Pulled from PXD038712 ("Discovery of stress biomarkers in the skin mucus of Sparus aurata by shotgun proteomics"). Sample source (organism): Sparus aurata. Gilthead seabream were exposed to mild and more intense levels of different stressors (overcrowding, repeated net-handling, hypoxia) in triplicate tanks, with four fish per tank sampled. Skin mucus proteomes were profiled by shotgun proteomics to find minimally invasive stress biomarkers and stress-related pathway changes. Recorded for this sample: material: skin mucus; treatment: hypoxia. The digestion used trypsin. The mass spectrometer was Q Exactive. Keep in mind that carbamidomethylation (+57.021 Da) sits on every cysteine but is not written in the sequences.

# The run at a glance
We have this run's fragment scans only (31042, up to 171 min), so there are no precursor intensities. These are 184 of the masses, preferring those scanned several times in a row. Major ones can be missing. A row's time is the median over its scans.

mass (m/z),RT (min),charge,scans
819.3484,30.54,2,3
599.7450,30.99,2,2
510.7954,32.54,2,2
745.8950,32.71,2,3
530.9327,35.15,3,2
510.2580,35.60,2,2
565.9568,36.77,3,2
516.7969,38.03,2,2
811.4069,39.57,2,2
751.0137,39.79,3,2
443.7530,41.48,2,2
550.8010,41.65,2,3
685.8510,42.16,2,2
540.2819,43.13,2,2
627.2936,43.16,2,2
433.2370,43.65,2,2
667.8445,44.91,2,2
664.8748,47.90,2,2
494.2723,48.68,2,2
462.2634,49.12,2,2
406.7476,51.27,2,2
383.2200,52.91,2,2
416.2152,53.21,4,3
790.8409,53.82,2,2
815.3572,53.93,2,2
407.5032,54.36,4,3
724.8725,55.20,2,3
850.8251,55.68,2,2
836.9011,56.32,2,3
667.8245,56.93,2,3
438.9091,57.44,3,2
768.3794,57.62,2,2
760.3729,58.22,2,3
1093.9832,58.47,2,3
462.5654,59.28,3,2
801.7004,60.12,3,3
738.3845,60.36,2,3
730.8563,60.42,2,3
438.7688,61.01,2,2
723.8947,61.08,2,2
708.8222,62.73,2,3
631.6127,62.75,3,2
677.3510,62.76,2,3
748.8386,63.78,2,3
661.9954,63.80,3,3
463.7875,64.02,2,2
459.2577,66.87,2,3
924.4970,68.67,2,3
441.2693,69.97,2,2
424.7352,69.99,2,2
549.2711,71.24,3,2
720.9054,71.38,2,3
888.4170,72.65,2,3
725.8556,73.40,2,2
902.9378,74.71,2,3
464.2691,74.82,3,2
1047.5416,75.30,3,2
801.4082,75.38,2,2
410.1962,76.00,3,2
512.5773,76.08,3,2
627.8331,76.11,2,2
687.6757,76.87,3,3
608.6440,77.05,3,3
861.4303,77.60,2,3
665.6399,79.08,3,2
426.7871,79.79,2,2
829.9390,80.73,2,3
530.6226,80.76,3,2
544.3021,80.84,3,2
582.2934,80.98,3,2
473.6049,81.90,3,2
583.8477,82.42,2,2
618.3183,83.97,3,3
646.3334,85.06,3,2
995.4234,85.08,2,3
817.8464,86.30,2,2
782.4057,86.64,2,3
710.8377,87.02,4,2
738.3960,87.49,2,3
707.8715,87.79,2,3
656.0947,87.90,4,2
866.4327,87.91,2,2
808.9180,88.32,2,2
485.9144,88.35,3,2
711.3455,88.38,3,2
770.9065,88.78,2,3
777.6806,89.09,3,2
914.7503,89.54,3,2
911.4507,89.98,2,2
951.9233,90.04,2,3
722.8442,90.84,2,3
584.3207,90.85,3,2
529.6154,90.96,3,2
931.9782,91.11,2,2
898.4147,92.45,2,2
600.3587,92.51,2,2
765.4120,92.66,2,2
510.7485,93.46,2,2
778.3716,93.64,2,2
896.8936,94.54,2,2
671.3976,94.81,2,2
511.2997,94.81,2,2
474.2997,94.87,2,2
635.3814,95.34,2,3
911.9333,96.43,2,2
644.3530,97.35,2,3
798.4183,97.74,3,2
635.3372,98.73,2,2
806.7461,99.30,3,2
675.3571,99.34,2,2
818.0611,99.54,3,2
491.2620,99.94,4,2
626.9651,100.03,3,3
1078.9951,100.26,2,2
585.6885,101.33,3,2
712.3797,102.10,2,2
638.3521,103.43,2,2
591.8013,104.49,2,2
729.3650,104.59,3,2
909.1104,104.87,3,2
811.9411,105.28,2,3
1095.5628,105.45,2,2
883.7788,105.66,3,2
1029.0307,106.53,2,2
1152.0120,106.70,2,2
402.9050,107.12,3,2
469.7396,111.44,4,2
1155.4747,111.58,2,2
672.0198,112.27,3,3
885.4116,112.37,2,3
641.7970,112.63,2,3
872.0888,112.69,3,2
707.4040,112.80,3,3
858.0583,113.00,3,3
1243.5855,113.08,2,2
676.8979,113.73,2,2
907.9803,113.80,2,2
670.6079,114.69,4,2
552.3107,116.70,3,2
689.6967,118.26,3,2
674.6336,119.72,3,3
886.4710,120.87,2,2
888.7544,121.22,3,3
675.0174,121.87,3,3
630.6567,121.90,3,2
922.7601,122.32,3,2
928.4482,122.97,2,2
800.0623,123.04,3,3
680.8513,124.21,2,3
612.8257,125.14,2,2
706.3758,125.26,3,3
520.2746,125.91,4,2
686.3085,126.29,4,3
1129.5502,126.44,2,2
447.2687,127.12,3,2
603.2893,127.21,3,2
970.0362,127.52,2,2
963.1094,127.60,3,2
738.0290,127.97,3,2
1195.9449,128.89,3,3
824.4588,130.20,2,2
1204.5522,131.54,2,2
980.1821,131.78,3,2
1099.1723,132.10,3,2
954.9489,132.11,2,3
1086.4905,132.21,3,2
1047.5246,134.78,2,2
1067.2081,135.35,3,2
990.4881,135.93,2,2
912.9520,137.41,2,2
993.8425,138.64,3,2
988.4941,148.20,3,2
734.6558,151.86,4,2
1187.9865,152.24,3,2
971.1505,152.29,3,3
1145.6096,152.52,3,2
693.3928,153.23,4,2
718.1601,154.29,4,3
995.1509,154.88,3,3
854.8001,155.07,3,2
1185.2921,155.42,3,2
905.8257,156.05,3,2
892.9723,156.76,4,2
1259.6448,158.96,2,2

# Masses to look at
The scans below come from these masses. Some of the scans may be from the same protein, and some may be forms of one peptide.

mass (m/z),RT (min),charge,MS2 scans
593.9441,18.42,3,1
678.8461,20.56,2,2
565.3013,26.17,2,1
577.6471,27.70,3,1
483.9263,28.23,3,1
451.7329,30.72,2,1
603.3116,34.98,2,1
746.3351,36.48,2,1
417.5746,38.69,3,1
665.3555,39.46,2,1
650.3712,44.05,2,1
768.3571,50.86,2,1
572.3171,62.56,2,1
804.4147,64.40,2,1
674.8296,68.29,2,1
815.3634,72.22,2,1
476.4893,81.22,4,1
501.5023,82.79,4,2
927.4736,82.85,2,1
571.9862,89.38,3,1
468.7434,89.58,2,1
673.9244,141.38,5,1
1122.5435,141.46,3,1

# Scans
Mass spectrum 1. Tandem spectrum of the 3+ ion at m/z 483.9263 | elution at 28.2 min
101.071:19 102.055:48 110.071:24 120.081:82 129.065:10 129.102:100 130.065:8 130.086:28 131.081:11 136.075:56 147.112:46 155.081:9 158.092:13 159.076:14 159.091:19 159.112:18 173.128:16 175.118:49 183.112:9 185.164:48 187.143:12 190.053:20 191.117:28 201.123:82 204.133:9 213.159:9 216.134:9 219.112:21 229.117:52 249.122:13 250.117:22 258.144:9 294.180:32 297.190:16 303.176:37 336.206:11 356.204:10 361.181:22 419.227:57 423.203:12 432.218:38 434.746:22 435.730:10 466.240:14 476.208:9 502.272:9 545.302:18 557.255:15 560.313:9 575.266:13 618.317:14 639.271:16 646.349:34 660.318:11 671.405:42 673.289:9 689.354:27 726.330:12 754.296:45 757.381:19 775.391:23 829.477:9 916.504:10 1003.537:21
Interpreted peaks: 147.112 = y1 +K, 671.405 = y6, 336.206 = y6++, 829.477 = y8 +GT, 916.504 = y9 +S, 1003.537 = y10 +S, 502.272 = y10++, 229.117 = b2 +VE, 129.102 = y1-H2O, 130.086 = y1-NH3, 258.144 = y2-H2O, 201.123 = a2, 297.190 = PAK internal, 102.055 = imm E, 120.081 = imm F
Suggested sequence: VEFASSGTPAKVEK - 0.90

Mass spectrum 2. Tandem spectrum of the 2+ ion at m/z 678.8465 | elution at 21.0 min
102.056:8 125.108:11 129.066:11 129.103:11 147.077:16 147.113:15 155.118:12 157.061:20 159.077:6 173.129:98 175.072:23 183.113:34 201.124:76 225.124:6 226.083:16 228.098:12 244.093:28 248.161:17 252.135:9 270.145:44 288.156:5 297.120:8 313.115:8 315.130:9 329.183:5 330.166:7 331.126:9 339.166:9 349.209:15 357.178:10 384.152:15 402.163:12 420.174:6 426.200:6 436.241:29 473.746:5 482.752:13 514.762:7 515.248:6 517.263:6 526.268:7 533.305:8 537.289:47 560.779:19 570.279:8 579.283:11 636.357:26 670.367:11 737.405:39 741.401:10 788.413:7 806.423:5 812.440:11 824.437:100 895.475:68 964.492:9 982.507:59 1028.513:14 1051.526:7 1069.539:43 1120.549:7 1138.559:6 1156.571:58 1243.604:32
Interpreted peaks: none
Suggested sequence: unassigned
Seems to contain ions of: TVESEAAHGTVTR, charge 2, m/z 679.34; its peaks: 201.124 = b2, 330.166 = b3, 533.305 = y5, 670.367 = y6, 741.401 = y7, 812.440 = y8, 1028.513 = y10

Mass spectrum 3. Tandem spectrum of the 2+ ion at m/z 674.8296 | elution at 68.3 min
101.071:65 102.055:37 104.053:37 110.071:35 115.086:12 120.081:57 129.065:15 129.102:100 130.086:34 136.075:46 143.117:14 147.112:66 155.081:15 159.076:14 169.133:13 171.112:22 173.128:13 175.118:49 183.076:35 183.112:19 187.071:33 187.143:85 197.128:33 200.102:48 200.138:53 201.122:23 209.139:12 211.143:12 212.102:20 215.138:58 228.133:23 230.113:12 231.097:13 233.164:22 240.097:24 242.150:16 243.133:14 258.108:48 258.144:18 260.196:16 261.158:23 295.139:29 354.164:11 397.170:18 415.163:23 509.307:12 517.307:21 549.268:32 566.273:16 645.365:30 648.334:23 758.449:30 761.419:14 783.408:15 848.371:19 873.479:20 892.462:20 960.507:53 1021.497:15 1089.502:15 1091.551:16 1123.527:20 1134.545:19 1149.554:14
Interpreted peaks: 175.118 = y1 +R, 517.307 = y4 +TQL, 645.365 = y5 +Q, 758.449 = y6 +L, 873.479 = y7 +D, 960.507 = y8 +S, 1091.551 = y9 +M, 187.071 = b2 +EG, 258.108 = b3 +A, 240.097 = b3-H2O, 102.055 = a1, 159.076 = a2, 230.113 = a3, 101.071 = imm Q, 104.053 = imm M
Suggested sequence: EGAMSDLQTQLR - 0.99

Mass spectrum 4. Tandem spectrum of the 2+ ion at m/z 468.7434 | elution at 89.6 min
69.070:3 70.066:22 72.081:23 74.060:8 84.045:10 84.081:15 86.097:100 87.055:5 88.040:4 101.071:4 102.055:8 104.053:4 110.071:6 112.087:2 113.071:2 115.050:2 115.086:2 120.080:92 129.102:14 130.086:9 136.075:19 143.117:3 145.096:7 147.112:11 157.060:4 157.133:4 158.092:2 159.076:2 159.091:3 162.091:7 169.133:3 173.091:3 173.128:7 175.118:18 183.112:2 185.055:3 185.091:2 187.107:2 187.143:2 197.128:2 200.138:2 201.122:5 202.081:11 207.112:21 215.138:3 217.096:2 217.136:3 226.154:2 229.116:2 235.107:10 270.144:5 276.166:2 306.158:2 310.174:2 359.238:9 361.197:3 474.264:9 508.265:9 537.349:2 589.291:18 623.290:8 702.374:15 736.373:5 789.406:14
Interpreted peaks: 175.118 = y1 +R, 359.238 = y3 +AL, 474.264 = y4 +D, 589.291 = y5 +D, 702.374 = y6 +I, 789.406 = y7 +S, 235.107 = b2 +FS, 158.092 = y1-NH3, 217.096 = b2-H2O, 207.112 = a2, 173.128 = SI-CO internal, 183.112 = SI-H2O internal, 201.122 = SI internal, 229.116 = ID internal, 86.097 = imm L/I, 88.040 = imm D, 112.087 = imm R-NH3, 120.080 = imm F
Suggested sequence: FSIDDALR - 0.99

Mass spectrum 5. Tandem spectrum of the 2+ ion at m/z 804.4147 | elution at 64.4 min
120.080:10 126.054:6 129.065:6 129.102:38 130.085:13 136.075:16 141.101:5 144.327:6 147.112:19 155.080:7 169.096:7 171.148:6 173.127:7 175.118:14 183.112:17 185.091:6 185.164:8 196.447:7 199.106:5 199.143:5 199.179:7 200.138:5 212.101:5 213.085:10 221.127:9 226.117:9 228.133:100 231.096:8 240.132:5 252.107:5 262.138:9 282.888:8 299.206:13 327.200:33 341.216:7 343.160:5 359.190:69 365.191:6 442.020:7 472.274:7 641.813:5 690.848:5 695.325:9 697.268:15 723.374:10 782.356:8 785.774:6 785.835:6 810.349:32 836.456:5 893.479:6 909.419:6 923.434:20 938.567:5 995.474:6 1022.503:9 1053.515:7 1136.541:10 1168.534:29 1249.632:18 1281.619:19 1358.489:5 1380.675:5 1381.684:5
Interpreted peaks: 147.112 = y1 +K, 262.138 = y2 +D, 359.190 = y3 +P, 472.274 = y4 +I, 723.374 = y6 +NH, 836.456 = y7 +I, 893.479 = y8 +G, 1053.515 = y9 +C, 1168.534 = y10 +D, 1281.619 = y11 +I, 1380.675 = y12 +V, 690.848 = y12++, 129.065 = b2 +GA, 228.133 = b3 +V, 327.200 = b4 +V, 1136.541 = b11, 1249.632 = b12 +I, 129.102 = y1-H2O, 130.085 = y1-NH3, 200.138 = a3, 299.206 = a4, 171.148 = VV-CO internal, 185.091 = PD-CO internal, 199.143 = VV internal, 213.085 = PD internal, 252.107 = NH internal, 365.191 = INH internal, 1381.684 = y12 isotope
Suggested sequence: GAVVIDCGINHIPDK - 0.99

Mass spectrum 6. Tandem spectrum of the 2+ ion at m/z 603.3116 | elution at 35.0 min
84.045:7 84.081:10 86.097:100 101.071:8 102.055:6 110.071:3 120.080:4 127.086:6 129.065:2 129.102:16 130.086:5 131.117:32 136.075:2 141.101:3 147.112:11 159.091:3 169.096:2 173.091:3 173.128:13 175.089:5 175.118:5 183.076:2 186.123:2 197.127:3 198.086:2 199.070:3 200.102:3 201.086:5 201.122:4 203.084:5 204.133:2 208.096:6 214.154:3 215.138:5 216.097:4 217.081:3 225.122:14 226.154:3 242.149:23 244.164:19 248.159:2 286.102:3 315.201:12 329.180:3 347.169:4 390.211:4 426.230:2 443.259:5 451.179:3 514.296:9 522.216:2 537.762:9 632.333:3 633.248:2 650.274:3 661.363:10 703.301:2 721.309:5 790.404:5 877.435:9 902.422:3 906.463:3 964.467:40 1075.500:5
Interpreted peaks: 147.112 = y1 +K, 244.164 = y2 +P, 315.201 = y3 +A, 443.259 = y4 +Q, 514.296 = y5 +A, 661.363 = y6 +F, 790.404 = y7 +E, 877.435 = y8 +S, 964.467 = y9 +S, 242.149 = b2 +IQ, 329.180 = b3 +S, 129.102 = y1-H2O, 130.086 = y1-NH3, 226.154 = y2-H2O, 426.230 = y4-NH3, 1075.500 = y10-NH3, 537.762 = y10-H2O++, 225.122 = b2-NH3, 214.154 = a2, 141.101 = AP-CO internal, 169.096 = AP internal, 198.086 = QS-H2O internal, 199.070 = SE-H2O internal, 200.102 = AQ internal, 216.097 = QS internal, 217.081 = SE internal, 347.169 = FAQ internal, 451.179 = SSEF internal, 84.045 = imm E-H2O, 84.081 = imm K-NH3, 86.097 = imm L/I, 101.071 = imm Q, 102.055 = imm E, 120.080 = imm F
Suggested sequence: IQSSEFAQAPK - 0.99

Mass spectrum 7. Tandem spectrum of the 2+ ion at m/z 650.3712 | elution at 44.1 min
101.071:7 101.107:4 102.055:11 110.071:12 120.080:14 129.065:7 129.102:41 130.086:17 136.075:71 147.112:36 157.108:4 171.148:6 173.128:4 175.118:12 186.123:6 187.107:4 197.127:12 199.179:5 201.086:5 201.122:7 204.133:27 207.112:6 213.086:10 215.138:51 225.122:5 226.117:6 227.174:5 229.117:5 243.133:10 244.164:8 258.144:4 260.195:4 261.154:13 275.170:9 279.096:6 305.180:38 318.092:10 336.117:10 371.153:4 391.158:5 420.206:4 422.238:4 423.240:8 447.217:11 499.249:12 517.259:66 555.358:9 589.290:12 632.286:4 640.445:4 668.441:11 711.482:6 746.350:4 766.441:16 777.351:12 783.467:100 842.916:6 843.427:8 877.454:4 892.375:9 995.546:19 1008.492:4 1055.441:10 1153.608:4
Interpreted peaks: 147.112 = y1 +K, 204.133 = y2 +G, 305.180 = y3 +T, 420.206 = y4 +D, 517.259 = y5 +P, 632.286 = y6 +D, 555.358 = b5, 668.441 = b6 +I, 783.467 = b7 +D, 995.546 = b9 +PD, 1153.608 = b11 +TG, 129.102 = y1-H2O, 130.086 = y1-NH3, 186.123 = y2-H2O, 187.107 = y2-NH3, 499.249 = y5-H2O, 766.441 = b7-NH3, 640.445 = a6, 173.128 = SI-CO internal, 201.122 = SI internal, 213.086 = DP internal, 229.117 = ID internal, 371.153 = PDTG internal, 101.107 = imm K
Suggested sequence: RSIVVIDPDTGK - 0.90
Probably mixed in: EIYDGMAAGENK, charge 2, m/z 649.29; its peaks: 243.133 = b2, 261.154 = y2, 447.217 = y4, 589.290 = y6, 777.351 = y8, 892.375 = y9, 1055.441 = y10

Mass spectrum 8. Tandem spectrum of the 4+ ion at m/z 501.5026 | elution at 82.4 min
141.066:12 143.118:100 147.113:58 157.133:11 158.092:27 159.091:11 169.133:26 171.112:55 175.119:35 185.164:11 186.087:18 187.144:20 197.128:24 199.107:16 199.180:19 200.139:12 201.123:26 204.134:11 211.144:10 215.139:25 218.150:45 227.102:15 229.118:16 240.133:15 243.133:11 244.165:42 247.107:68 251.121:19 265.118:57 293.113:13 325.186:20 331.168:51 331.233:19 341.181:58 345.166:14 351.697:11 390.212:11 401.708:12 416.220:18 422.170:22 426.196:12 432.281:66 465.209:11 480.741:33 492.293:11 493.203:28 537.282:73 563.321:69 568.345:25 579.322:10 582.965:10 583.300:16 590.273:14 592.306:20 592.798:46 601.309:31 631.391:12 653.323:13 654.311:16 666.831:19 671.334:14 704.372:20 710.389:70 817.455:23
Interpreted peaks: 175.119 = y1 +R, 351.697 = y5++, 416.220 = y6++ +E, 480.741 = y7++ +E, 537.282 = y8++ +L, 601.309 = y9++ +Q, 666.831 = y10++ +M, 671.334 = b6, 158.092 = y1-NH3, 592.306 = y9-H2O++, 592.798 = y9-NH3++, 240.133 = b2-NH3, 426.196 = b4-NH3, 653.323 = b6-H2O, 654.311 = b6-NH3
Suggested sequence: QKADLDMQLEELERER - 0.90

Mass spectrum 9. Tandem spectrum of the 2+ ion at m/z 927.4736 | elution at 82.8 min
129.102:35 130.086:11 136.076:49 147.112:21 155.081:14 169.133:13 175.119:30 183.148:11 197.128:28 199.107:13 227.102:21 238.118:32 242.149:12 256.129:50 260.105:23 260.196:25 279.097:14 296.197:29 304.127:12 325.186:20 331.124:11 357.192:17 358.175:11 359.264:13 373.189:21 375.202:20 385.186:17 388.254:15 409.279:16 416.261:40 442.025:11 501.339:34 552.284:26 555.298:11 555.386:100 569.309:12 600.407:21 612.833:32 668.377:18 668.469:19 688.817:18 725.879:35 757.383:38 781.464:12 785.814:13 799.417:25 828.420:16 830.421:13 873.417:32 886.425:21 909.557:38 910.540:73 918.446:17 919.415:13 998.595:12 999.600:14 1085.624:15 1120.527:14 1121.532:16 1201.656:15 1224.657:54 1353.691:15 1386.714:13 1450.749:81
Interpreted peaks: 175.119 = y1 +R, 416.261 = y3 +LQ, 757.383 = y6 +PED, 886.425 = y7 +E, 1224.657 = y10 +PLK, 612.833 = y10++, 1353.691 = y11 +E, 1450.749 = y12 +P, 725.879 = y12++, 799.417 = y13++ +F, 155.081 = b2 +GP, 256.129 = b3 +T, 555.298 = y9-H2O++, 238.118 = b3-H2O, 385.186 = b4-H2O
Suggested sequence: GPTFPEPLKEPEDLQR at M+1 - 0.99

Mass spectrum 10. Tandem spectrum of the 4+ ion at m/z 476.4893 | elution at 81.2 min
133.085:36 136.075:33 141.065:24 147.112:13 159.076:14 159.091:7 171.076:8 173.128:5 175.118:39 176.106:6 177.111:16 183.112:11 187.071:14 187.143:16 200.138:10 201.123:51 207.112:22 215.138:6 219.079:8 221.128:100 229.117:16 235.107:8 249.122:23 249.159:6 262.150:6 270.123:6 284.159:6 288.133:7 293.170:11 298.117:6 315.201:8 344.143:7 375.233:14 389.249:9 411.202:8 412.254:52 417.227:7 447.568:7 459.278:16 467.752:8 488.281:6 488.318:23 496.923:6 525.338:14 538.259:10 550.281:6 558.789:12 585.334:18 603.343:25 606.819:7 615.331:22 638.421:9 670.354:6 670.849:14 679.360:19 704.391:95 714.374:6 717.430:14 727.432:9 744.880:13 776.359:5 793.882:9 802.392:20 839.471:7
Interpreted peaks: 175.118 = y1 +R, 558.789 = y8++, 615.331 = y9++ +L, 679.360 = y10++ +Q, 744.880 = y11++ +M, 496.923 = y11+++, 802.392 = y12++ +D, 187.071 = b2 +AD, 550.281 = y8-NH3++, 606.819 = y9-NH3++, 670.354 = y10-H2O++, 670.849 = y10-NH3++, 793.882 = y12-NH3++, 159.076 = a2
Suggested sequence: ADLDMQLEELERERR - 0.99

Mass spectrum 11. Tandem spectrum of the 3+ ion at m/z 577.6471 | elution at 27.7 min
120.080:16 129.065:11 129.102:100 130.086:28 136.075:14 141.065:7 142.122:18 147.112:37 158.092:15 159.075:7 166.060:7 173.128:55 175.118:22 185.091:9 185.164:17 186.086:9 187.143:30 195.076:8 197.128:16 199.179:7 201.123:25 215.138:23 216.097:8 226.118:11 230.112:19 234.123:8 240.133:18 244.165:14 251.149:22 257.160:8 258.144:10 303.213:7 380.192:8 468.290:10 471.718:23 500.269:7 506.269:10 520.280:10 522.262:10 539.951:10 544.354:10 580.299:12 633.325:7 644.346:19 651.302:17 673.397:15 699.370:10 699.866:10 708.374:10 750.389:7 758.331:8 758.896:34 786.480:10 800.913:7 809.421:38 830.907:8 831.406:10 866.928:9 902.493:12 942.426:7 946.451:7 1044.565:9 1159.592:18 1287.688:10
Interpreted peaks: 147.112 = y1 +K, 544.354 = y4 +RLQ, 673.397 = y5 +E, 786.480 = y6 +I, 1044.565 = y8 +EE, 1159.592 = y9 +D, 580.299 = y9++, 1287.688 = y10 +K, 644.346 = y10++, 708.374 = y11++ +Q, 758.896 = y12++ +T, 506.269 = y12+++, 809.421 = y13++ +T, 539.951 = y13+++, 215.138 = b2 +IT, 129.102 = y1-H2O, 130.086 = y1-NH3, 257.160 = y2-H2O, 258.144 = y2-NH3, 699.370 = y11-H2O++, 699.866 = y11-NH3++, 750.389 = y12-NH3++, 800.913 = y13-NH3++, 197.128 = b2-H2O, 187.143 = a2
Suggested sequence: ITTQKDEEIERLQK - 0.99

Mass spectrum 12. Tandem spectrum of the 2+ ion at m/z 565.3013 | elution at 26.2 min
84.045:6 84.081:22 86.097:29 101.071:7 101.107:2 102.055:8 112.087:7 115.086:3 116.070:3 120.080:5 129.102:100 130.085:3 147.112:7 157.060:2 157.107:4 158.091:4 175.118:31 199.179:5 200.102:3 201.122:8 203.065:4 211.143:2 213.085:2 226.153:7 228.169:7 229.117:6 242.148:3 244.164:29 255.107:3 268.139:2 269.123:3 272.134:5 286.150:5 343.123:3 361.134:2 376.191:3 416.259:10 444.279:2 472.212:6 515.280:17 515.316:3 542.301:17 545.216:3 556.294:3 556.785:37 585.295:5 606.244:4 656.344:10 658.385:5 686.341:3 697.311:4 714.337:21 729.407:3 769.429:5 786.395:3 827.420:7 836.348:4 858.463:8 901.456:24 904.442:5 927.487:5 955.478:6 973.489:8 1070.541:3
Interpreted peaks: 175.118 = y1 +R, 416.259 = y3 +IQ, 658.385 = y5 +LE, 858.463 = y7 +AE, 973.489 = y8 +D, 272.134 = b2 +RD, 472.212 = b4 +AE, 585.295 = b5 +L, 714.337 = b6 +E, 827.420 = b7 +I, 955.478 = b8 +Q, 157.107 = y1-H2O, 158.091 = y1-NH3, 286.150 = y2-NH3, 255.107 = b2-NH3, 697.311 = b6-NH3, 686.341 = a6, 927.487 = a8, 556.294 = precursor-H2O++, 556.785 = precursor-NH3++, 84.045 = imm E-H2O, 86.097 = imm L/I, 101.071 = imm Q, 102.055 = imm E, 112.087 = imm R-NH3
Suggested sequence: RDAELEIQR - 0.99
Probably mixed in: VKGDVDASLPK, charge 2, m/z 564.82; its peaks: 147.112 = y1, 228.169 = b2, 244.164 = y2, 444.279 = y4, 515.316 = y5, 729.407 = y7, 901.456 = y9

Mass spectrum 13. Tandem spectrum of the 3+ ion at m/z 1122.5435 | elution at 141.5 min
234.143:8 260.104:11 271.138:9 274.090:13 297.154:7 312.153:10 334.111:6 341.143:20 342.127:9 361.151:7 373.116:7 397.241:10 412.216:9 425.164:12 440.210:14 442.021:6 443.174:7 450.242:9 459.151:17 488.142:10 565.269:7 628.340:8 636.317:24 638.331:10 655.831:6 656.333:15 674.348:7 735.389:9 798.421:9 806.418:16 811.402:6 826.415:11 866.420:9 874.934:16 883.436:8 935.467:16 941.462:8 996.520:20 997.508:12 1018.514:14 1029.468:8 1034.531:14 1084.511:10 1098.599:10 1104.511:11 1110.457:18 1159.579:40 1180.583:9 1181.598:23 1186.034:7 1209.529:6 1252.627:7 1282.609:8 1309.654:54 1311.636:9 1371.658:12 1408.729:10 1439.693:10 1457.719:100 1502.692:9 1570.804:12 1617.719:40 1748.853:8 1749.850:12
Interpreted peaks: 234.143 = y2 +SK, 636.317 = y5 +HQH, 735.389 = y6 +V, 806.418 = y7 +A, 935.467 = y8 +E, 1034.531 = y9 +V, 1181.598 = y10 +F, 1252.627 = y11 +A, 1309.654 = y12 +G, 1408.729 = y13 +V, 1748.853 = y16 +PEN, 874.934 = y16++, 826.415 = b8, 883.436 = b9 +G, 996.520 = b10 +L, 1159.579 = b11 +Y, 1371.658 = b13 +PD, 1502.692 = b14 +M, 1617.719 = b15 +D, 798.421 = a8, 271.138 = NVG internal, 341.143 = PEN internal, 342.127 = DPE internal, 440.210 = PENV internal, 459.151 = PDMD internal, 1749.850 = y16 isotope
Suggested sequence: GYIANLGHGLYPDMDPENVGAFVEAVHQHSK - 0.99
Probably mixed in: MQTVTLIPGDGIGPEISSAVMK, charge 2, m/z 1122.59; its peaks: 260.104 = b2, 361.151 = b3, 674.348 = b6, 1018.514 = y10, 1457.719 = y15, 1570.804 = y16

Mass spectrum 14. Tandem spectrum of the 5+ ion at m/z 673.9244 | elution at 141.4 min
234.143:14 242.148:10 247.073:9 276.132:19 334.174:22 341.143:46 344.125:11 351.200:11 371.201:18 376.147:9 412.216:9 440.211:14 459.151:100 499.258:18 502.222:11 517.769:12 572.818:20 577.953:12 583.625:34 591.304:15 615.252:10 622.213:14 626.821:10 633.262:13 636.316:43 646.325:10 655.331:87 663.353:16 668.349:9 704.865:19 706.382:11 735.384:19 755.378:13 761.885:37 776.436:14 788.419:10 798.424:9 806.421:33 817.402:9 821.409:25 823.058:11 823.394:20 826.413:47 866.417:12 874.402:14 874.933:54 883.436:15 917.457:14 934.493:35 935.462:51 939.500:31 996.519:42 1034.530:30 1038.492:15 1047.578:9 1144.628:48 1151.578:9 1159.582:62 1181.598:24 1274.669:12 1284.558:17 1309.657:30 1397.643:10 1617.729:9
The same neutral mass as scan 13, in a different charge state and at about the same time. Shared peaks include that scan's y5, y6, y7, y8, y9, y10, y12 and y16++.
Interpreted peaks: 234.143 = y2 +SK, 371.201 = y3 +H, 499.258 = y4 +Q, 636.316 = y5 +H, 735.384 = y6 +V, 806.421 = y7 +A, 935.462 = y8 +E, 1034.530 = y9 +V, 517.769 = y9++, 1181.598 = y10 +F, 591.304 = y10++, 626.821 = y11++ +A, 1309.657 = y12 +G, 655.331 = y12++, 704.865 = y13++ +V, 761.885 = y14++ +N, 874.933 = y16++ +PE, 583.625 = y16+++, 334.174 = b3 +GYI, 826.413 = b8, 883.436 = b9 +G, 996.519 = b10 +L, 1159.582 = b11 +Y, 1617.729 = b15, 917.457 = y8-H2O, 646.325 = y12-H2O++, 817.402 = y15-H2O++, 502.222 = b5-NH3, 866.417 = b9-NH3, 798.424 = a8, 247.073 = DM internal, 276.132 = GAF internal, 341.143 = PEN internal, 344.125 = PDM internal, 376.147 = YPD internal, 440.211 = PENV internal, 459.151 = PDMD internal
Suggested sequence: GYIANLGHGLYPDMDPENVGAFVEAVHQHSK - 0.99

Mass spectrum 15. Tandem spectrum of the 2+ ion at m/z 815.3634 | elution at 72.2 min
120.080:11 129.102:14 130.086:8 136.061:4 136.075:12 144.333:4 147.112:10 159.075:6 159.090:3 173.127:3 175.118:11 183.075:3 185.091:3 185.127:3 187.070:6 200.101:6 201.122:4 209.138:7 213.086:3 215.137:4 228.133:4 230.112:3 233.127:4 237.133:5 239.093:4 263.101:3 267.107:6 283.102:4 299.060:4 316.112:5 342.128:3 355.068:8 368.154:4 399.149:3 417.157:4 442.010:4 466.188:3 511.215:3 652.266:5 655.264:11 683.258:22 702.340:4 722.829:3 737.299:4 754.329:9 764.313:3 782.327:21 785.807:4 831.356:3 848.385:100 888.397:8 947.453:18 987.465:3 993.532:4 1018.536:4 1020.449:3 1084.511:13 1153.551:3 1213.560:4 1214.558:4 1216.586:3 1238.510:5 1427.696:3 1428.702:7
Interpreted peaks: 175.118 = y1 +R, 466.188 = y3 +CM, 652.266 = y4 +W, 848.385 = y6 +PV, 947.453 = y7 +V, 1084.511 = y8 +H, 1213.560 = y9 +E, 187.070 = b2 +GE, 316.112 = b3 +E, 417.157 = b4 +T, 683.258 = b6 +EH, 782.327 = b7 +V, 831.356 = y6-NH3, 399.149 = b4-H2O, 764.313 = b7-H2O, 159.075 = a2, 655.264 = a6, 754.329 = a7, 209.138 = HV-CO internal, 237.133 = HV internal, 267.107 = EH internal, 368.154 = TEH internal, 159.090 = imm W, 1214.558 = y9 isotope
Suggested sequence: GEETEHVPVWCMR - 0.99

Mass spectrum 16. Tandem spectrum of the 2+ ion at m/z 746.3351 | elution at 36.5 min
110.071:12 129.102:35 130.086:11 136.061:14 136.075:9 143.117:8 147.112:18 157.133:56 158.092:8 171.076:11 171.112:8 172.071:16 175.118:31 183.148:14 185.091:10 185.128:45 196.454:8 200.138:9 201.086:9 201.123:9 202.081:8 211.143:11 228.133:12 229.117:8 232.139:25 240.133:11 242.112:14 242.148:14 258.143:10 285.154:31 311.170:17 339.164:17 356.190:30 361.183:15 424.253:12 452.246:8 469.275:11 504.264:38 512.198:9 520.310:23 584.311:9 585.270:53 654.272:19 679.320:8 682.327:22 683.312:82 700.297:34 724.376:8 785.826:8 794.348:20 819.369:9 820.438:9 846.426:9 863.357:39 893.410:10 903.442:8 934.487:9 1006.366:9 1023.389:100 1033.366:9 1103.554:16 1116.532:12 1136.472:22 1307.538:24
Interpreted peaks: 175.118 = y1 +R, 232.139 = y2 +G, 361.183 = y3 +E, 585.270 = y5 +SH, 700.297 = y6 +D, 863.357 = y7 +Y, 1023.389 = y8 +C, 512.198 = y8++, 1136.472 = y9 +I, 1307.538 = y11 +GN, 654.272 = y11++, 185.128 = b2 +AL, 242.148 = b3 +G, 356.190 = b4 +N, 469.275 = b5 +I, 158.092 = y1-NH3, 1006.366 = y8-NH3, 339.164 = b4-NH3, 452.246 = b5-NH3, 157.133 = a2, 143.117 = LG-CO internal, 171.112 = LG internal, 172.071 = GN internal, 200.138 = NI-CO internal, 228.133 = NI internal, 285.154 = LGN internal, 110.071 = imm H, 136.075 = imm Y
Suggested sequence: ALGNICYDSHEGR - 0.99

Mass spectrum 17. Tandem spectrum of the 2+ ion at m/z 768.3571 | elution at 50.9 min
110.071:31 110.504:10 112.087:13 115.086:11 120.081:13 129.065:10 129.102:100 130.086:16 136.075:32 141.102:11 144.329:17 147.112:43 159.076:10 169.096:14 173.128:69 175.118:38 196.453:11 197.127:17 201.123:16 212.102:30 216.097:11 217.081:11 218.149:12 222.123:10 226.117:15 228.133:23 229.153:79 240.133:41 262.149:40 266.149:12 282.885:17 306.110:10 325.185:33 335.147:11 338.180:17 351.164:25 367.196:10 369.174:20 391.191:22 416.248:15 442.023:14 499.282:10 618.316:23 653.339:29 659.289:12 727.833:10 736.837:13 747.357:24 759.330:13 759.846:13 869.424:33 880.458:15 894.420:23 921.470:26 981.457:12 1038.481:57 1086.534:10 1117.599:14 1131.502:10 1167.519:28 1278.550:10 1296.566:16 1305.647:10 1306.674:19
Interpreted peaks: 175.118 = y1 +R, 262.149 = y2 +S, 391.191 = y3 +E, 618.316 = y5 +NI, 747.357 = y6 +E, 894.420 = y7 +F, 981.457 = y8 +S, 1038.481 = y9 +G, 1167.519 = y10 +E, 1296.566 = y11 +E, 240.133 = b2 +(pyro)-QK, 369.174 = b3 +E, 1278.550 = y11-H2O, 222.123 = b2-H2O, 351.164 = b3-H2O, 112.087 = imm R-NH3, 120.081 = imm F
Suggested sequence: (pyro)-QKEEGSFENIESR - 0.90

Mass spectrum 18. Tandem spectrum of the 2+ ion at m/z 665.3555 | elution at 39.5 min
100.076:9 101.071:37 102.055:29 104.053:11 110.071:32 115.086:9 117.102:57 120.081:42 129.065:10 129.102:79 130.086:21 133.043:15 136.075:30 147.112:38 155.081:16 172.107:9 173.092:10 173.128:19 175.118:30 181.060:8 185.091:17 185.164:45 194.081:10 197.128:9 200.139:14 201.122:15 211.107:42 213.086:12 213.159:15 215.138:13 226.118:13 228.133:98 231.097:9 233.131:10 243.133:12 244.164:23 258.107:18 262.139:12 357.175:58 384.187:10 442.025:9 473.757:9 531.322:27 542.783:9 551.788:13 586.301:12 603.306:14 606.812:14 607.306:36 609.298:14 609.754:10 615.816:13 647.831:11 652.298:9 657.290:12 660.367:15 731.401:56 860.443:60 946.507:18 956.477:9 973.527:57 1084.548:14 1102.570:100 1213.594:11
Interpreted peaks: 147.112 = y1 +K, 262.139 = y2 +D, 531.322 = y4 +LR, 660.367 = y5 +E, 731.401 = y6 +A, 860.443 = y7 +E, 973.527 = y8 +L, 1102.570 = y9 +E, 551.788 = y9++, 615.816 = y10++ +Q, 228.133 = b2 +VQ, 357.175 = b3 +E, 129.102 = y1-H2O, 130.086 = y1-NH3, 1084.548 = y9-H2O, 542.783 = y9-H2O++, 1213.594 = y10-NH3, 606.812 = y10-H2O++, 607.306 = y10-NH3++, 211.107 = b2-NH3, 200.139 = a2, 215.138 = EL-CO internal, 243.133 = EL internal, 258.107 = QE internal, 101.071 = imm Q, 102.055 = imm E
Suggested sequence: VQELEAELRDK - 0.99

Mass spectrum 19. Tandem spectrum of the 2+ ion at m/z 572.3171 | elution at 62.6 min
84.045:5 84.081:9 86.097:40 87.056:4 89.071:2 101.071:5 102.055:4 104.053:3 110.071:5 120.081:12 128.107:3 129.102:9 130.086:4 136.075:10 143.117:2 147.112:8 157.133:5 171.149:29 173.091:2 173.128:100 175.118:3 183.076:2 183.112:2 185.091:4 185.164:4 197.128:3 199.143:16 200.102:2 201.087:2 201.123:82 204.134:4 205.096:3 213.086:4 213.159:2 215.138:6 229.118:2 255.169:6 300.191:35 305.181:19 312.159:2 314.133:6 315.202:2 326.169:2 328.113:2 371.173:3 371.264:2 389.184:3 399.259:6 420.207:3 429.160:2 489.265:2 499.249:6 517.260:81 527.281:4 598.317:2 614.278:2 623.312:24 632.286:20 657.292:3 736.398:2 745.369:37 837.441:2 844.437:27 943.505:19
Relative to scan 7, the neutral mass is about 156.11 Da lighter. Recurring here: scan 7's y1, y2, y3, y4, y5 and y6. Moved by the same mass: scan 7's b5 to 399.259 (b4 here).
Interpreted peaks: 147.112 = y1 +K, 204.134 = y2 +G, 305.181 = y3 +T, 420.207 = y4 +D, 517.260 = y5 +P, 632.286 = y6 +D, 745.369 = y7 +I, 844.437 = y8 +V, 943.505 = y9 +V, 201.123 = b2 +SI, 300.191 = b3 +V, 399.259 = b4 +V, 129.102 = y1-H2O, 130.086 = y1-NH3, 499.249 = y5-H2O, 614.278 = y6-H2O, 183.112 = b2-H2O, 173.128 = a2, 371.264 = a4, 171.149 = VV-CO internal, 185.091 = DP-CO internal, 185.164 = IV-CO internal, 199.143 = VV internal, 213.086 = DP internal, 213.159 = IV internal, 229.118 = ID internal, 314.133 = PDT internal, 326.169 = IDP internal, 328.113 = DPD internal, 429.160 = DPDT internal, 84.081 = imm K-NH3, 86.097 = imm L/I
Suggested sequence: SIVVIDPDTGK - 0.99

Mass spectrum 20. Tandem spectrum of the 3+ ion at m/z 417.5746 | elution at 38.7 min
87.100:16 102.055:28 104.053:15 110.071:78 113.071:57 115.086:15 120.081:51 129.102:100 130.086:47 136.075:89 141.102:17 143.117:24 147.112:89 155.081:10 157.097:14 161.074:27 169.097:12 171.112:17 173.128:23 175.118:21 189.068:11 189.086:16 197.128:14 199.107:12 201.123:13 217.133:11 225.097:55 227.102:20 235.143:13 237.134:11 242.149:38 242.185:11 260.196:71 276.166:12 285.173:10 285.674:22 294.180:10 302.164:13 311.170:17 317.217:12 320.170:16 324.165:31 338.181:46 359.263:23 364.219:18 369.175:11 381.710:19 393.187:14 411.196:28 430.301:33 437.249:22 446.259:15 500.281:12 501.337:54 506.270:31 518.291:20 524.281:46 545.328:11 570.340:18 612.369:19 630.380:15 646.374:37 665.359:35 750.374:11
Interpreted peaks: 147.112 = y1 +K, 260.196 = y2 +L, 359.263 = y3 +V, 430.301 = y4 +A, 501.337 = y5 +A, 630.380 = y6 +E, 364.219 = y7++ +P, 201.123 = b2 +IS, 338.181 = b3 +H, 437.249 = b4 +V, 524.281 = b5 +S, 311.170 = b6++ +P, 750.374 = b7 +E, 129.102 = y1-H2O, 130.086 = y1-NH3, 242.185 = y2-H2O, 612.369 = y6-H2O, 320.170 = b3-H2O, 506.270 = b5-H2O, 302.164 = b6-H2O++, 173.128 = a2, 242.149 = AAV internal, 324.165 = SHV internal, 369.175 = PEAA internal, 411.196 = SHVS internal, 102.055 = imm E, 110.071 = imm H
Suggested sequence: ISHVSPEAAVLK - 0.99

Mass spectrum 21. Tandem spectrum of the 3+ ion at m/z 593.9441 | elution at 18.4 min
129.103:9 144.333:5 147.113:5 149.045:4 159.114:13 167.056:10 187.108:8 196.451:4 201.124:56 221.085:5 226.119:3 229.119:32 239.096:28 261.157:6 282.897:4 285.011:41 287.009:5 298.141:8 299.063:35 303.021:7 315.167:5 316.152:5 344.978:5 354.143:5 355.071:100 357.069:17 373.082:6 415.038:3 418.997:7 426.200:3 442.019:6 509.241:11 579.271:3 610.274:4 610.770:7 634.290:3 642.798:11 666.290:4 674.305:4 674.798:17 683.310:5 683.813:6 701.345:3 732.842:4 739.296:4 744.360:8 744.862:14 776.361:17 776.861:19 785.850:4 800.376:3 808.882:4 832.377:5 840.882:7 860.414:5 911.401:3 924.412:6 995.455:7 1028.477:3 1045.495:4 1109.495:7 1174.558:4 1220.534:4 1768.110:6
Interpreted peaks: 147.113 = y1 +K, 261.157 = y2 +N, 509.241 = y4 +TM(ox), 739.296 = y6 +DD, 924.412 = y8 +GK, 995.455 = y9 +A, 1109.495 = y10 +N, 683.310 = y12++ +QQ, 732.842 = y13++ +V, 776.361 = y14++ +S, 840.882 = y15++ +E, 229.119 = b2 +VE, 316.152 = b3 +S, 129.103 = y1-H2O, 860.414 = y8-CH4SO, 1045.495 = y10-CH4SO, 1220.534 = y11-NH3, 610.274 = y11-H2O++, 610.770 = y11-NH3++, 674.305 = y12-H2O++, 674.798 = y12-NH3++, 744.360 = y14-CH4SO++, 808.882 = y15-CH4SO++, 832.377 = y15-NH3++, 298.141 = b3-H2O, 201.124 = a2, 315.167 = SVQ internal, 683.813 = y12++ isotope, 744.862 = y14-CH4SO++ isotope, 776.861 = y14++ isotope
Suggested sequence: VESVQQNAGKDDTM(ox)NK - 0.99

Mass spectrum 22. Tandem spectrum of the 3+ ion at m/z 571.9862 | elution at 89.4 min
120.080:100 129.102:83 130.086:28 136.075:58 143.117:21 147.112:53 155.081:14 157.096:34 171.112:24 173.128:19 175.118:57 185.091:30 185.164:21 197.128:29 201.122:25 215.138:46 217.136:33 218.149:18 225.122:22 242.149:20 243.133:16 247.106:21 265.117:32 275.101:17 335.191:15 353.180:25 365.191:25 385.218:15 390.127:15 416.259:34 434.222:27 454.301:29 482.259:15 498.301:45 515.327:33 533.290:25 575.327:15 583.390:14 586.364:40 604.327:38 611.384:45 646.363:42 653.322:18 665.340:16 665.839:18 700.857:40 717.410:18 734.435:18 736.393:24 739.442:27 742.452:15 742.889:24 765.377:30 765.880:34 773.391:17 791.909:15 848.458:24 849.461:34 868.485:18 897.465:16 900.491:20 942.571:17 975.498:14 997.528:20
Interpreted peaks: 147.112 = y1 +K, 218.149 = y2 +A, 434.222 = y4 +SE, 533.290 = y5 +V, 604.327 = y6 +A, 717.410 = y7 +L, 975.498 = y9 +EE, 385.218 = b3 +RVE, 498.301 = b4 +L, 611.384 = b5 +L, 739.442 = b6 +Q, 868.485 = b7 +E, 997.528 = b8 +E, 129.102 = y1-H2O, 130.086 = y1-NH3, 201.122 = y2-NH3, 120.080 = b2-NH3++, 583.390 = a5
Suggested sequence: RVELLQEELAVSEAK - 0.99

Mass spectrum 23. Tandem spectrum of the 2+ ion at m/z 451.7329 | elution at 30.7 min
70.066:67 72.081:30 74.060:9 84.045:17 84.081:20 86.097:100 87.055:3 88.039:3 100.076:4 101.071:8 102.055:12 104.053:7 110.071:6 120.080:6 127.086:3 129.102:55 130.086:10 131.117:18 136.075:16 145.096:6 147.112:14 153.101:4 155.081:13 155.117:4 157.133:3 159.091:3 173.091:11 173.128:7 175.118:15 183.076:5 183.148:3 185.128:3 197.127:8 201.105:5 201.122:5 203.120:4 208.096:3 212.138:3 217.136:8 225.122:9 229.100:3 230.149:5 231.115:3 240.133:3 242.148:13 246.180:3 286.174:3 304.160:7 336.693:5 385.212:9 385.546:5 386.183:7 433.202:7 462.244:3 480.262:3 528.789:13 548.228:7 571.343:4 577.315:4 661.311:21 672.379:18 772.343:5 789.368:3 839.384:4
Interpreted peaks: 175.118 = y1 +R, 304.160 = y2 +E, 433.202 = y3 +E, 548.228 = y4 +D, 661.311 = y5 +L, 789.368 = y6 +Q, 242.148 = b2 +LQ, 772.343 = y6-NH3, 386.183 = y6-H2O++, 225.122 = b2-NH3, 84.045 = imm E-H2O, 86.097 = imm L/I, 88.039 = imm D, 101.071 = imm Q, 102.055 = imm E
Suggested sequence: LQLDEER - 0.98

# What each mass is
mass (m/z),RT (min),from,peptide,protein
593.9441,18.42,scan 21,VESVQQNAGKDDTM(ox)NK,Uncharacterized protein (A0A671YKG0)
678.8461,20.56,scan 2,unlabelled,-
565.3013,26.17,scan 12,RDAELEIQR,PPL
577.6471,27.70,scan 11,ITTQKDEEIERLQK,PPL
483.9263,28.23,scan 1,VEFASSGTPAKVEK,Uncharacterized protein (A0A671YKG0)
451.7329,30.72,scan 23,LQLDEER,PPL
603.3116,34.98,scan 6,IQSSEFAQAPK,TXNL1
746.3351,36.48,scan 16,ALGNICYDSHEGR,RAP1GDS1
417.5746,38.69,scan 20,ISHVSPEAAVLK,HOMER2
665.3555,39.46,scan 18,VQELEAELRDK,HOMER2
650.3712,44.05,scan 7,RSIVVIDPDTGK,PPL
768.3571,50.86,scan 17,(pyro)-QKEEGSFENIESR,Uncharacterized protein (A0A671YKG0)
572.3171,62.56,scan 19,SIVVIDPDTGK,PPL
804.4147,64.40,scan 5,GAVVIDCGINHIPDK,MTHFD1
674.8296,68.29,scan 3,EGAMSDLQTQLR,ELKS/RAB6-interacting/CAST family member 1 (A0A671VQJ0)
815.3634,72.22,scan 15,GEETEHVPVWCMR,UROD
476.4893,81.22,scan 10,ADLDMQLEELERERR,PPL
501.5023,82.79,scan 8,QKADLDMQLEELERER,PPL
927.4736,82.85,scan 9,GPTFPEPLKEPEDLQR at M+1,UROD
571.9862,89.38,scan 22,RVELLQEELAVSEAK,PPP1R21
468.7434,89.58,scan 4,FSIDDALR,PPL
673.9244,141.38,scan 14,GYIANLGHGLYPDMDPENVGAFVEAVHQHSK,UROD
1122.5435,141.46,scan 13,GYIANLGHGLYPDMDPENVGAFVEAVHQHSK,UROD

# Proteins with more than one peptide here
- Scans 1, 17 and 21: 3 peptides of Uncharacterized protein (A0A671YKG0). These scans cover residues 142-154, 592-605 and 693-708 of its 743 residues.
- Scans 4, 7, 8, 10, 11, 12, 19 and 23: 8 peptides of Periplakin (PPL, A0A671V0I1). These scans cover residues 1396-1412, 1415-1423, 1465-1471, 1627-1640, 1658-1669 and 1721-1728 of its 1758 residues.
- Scans 9, 13, 14 and 15: 3 peptides of Uroporphyrinogen decarboxylase (UROD, A0A671WWX7). These scans cover residues 40-52, 120-135 and 346-376 of its 382 residues.
- Scans 18 and 20: 2 peptides of Homer scaffold protein 2 (HOMER2, A0A671Y710). These scans cover residues 164-175 and 265-275 of its 366 residues.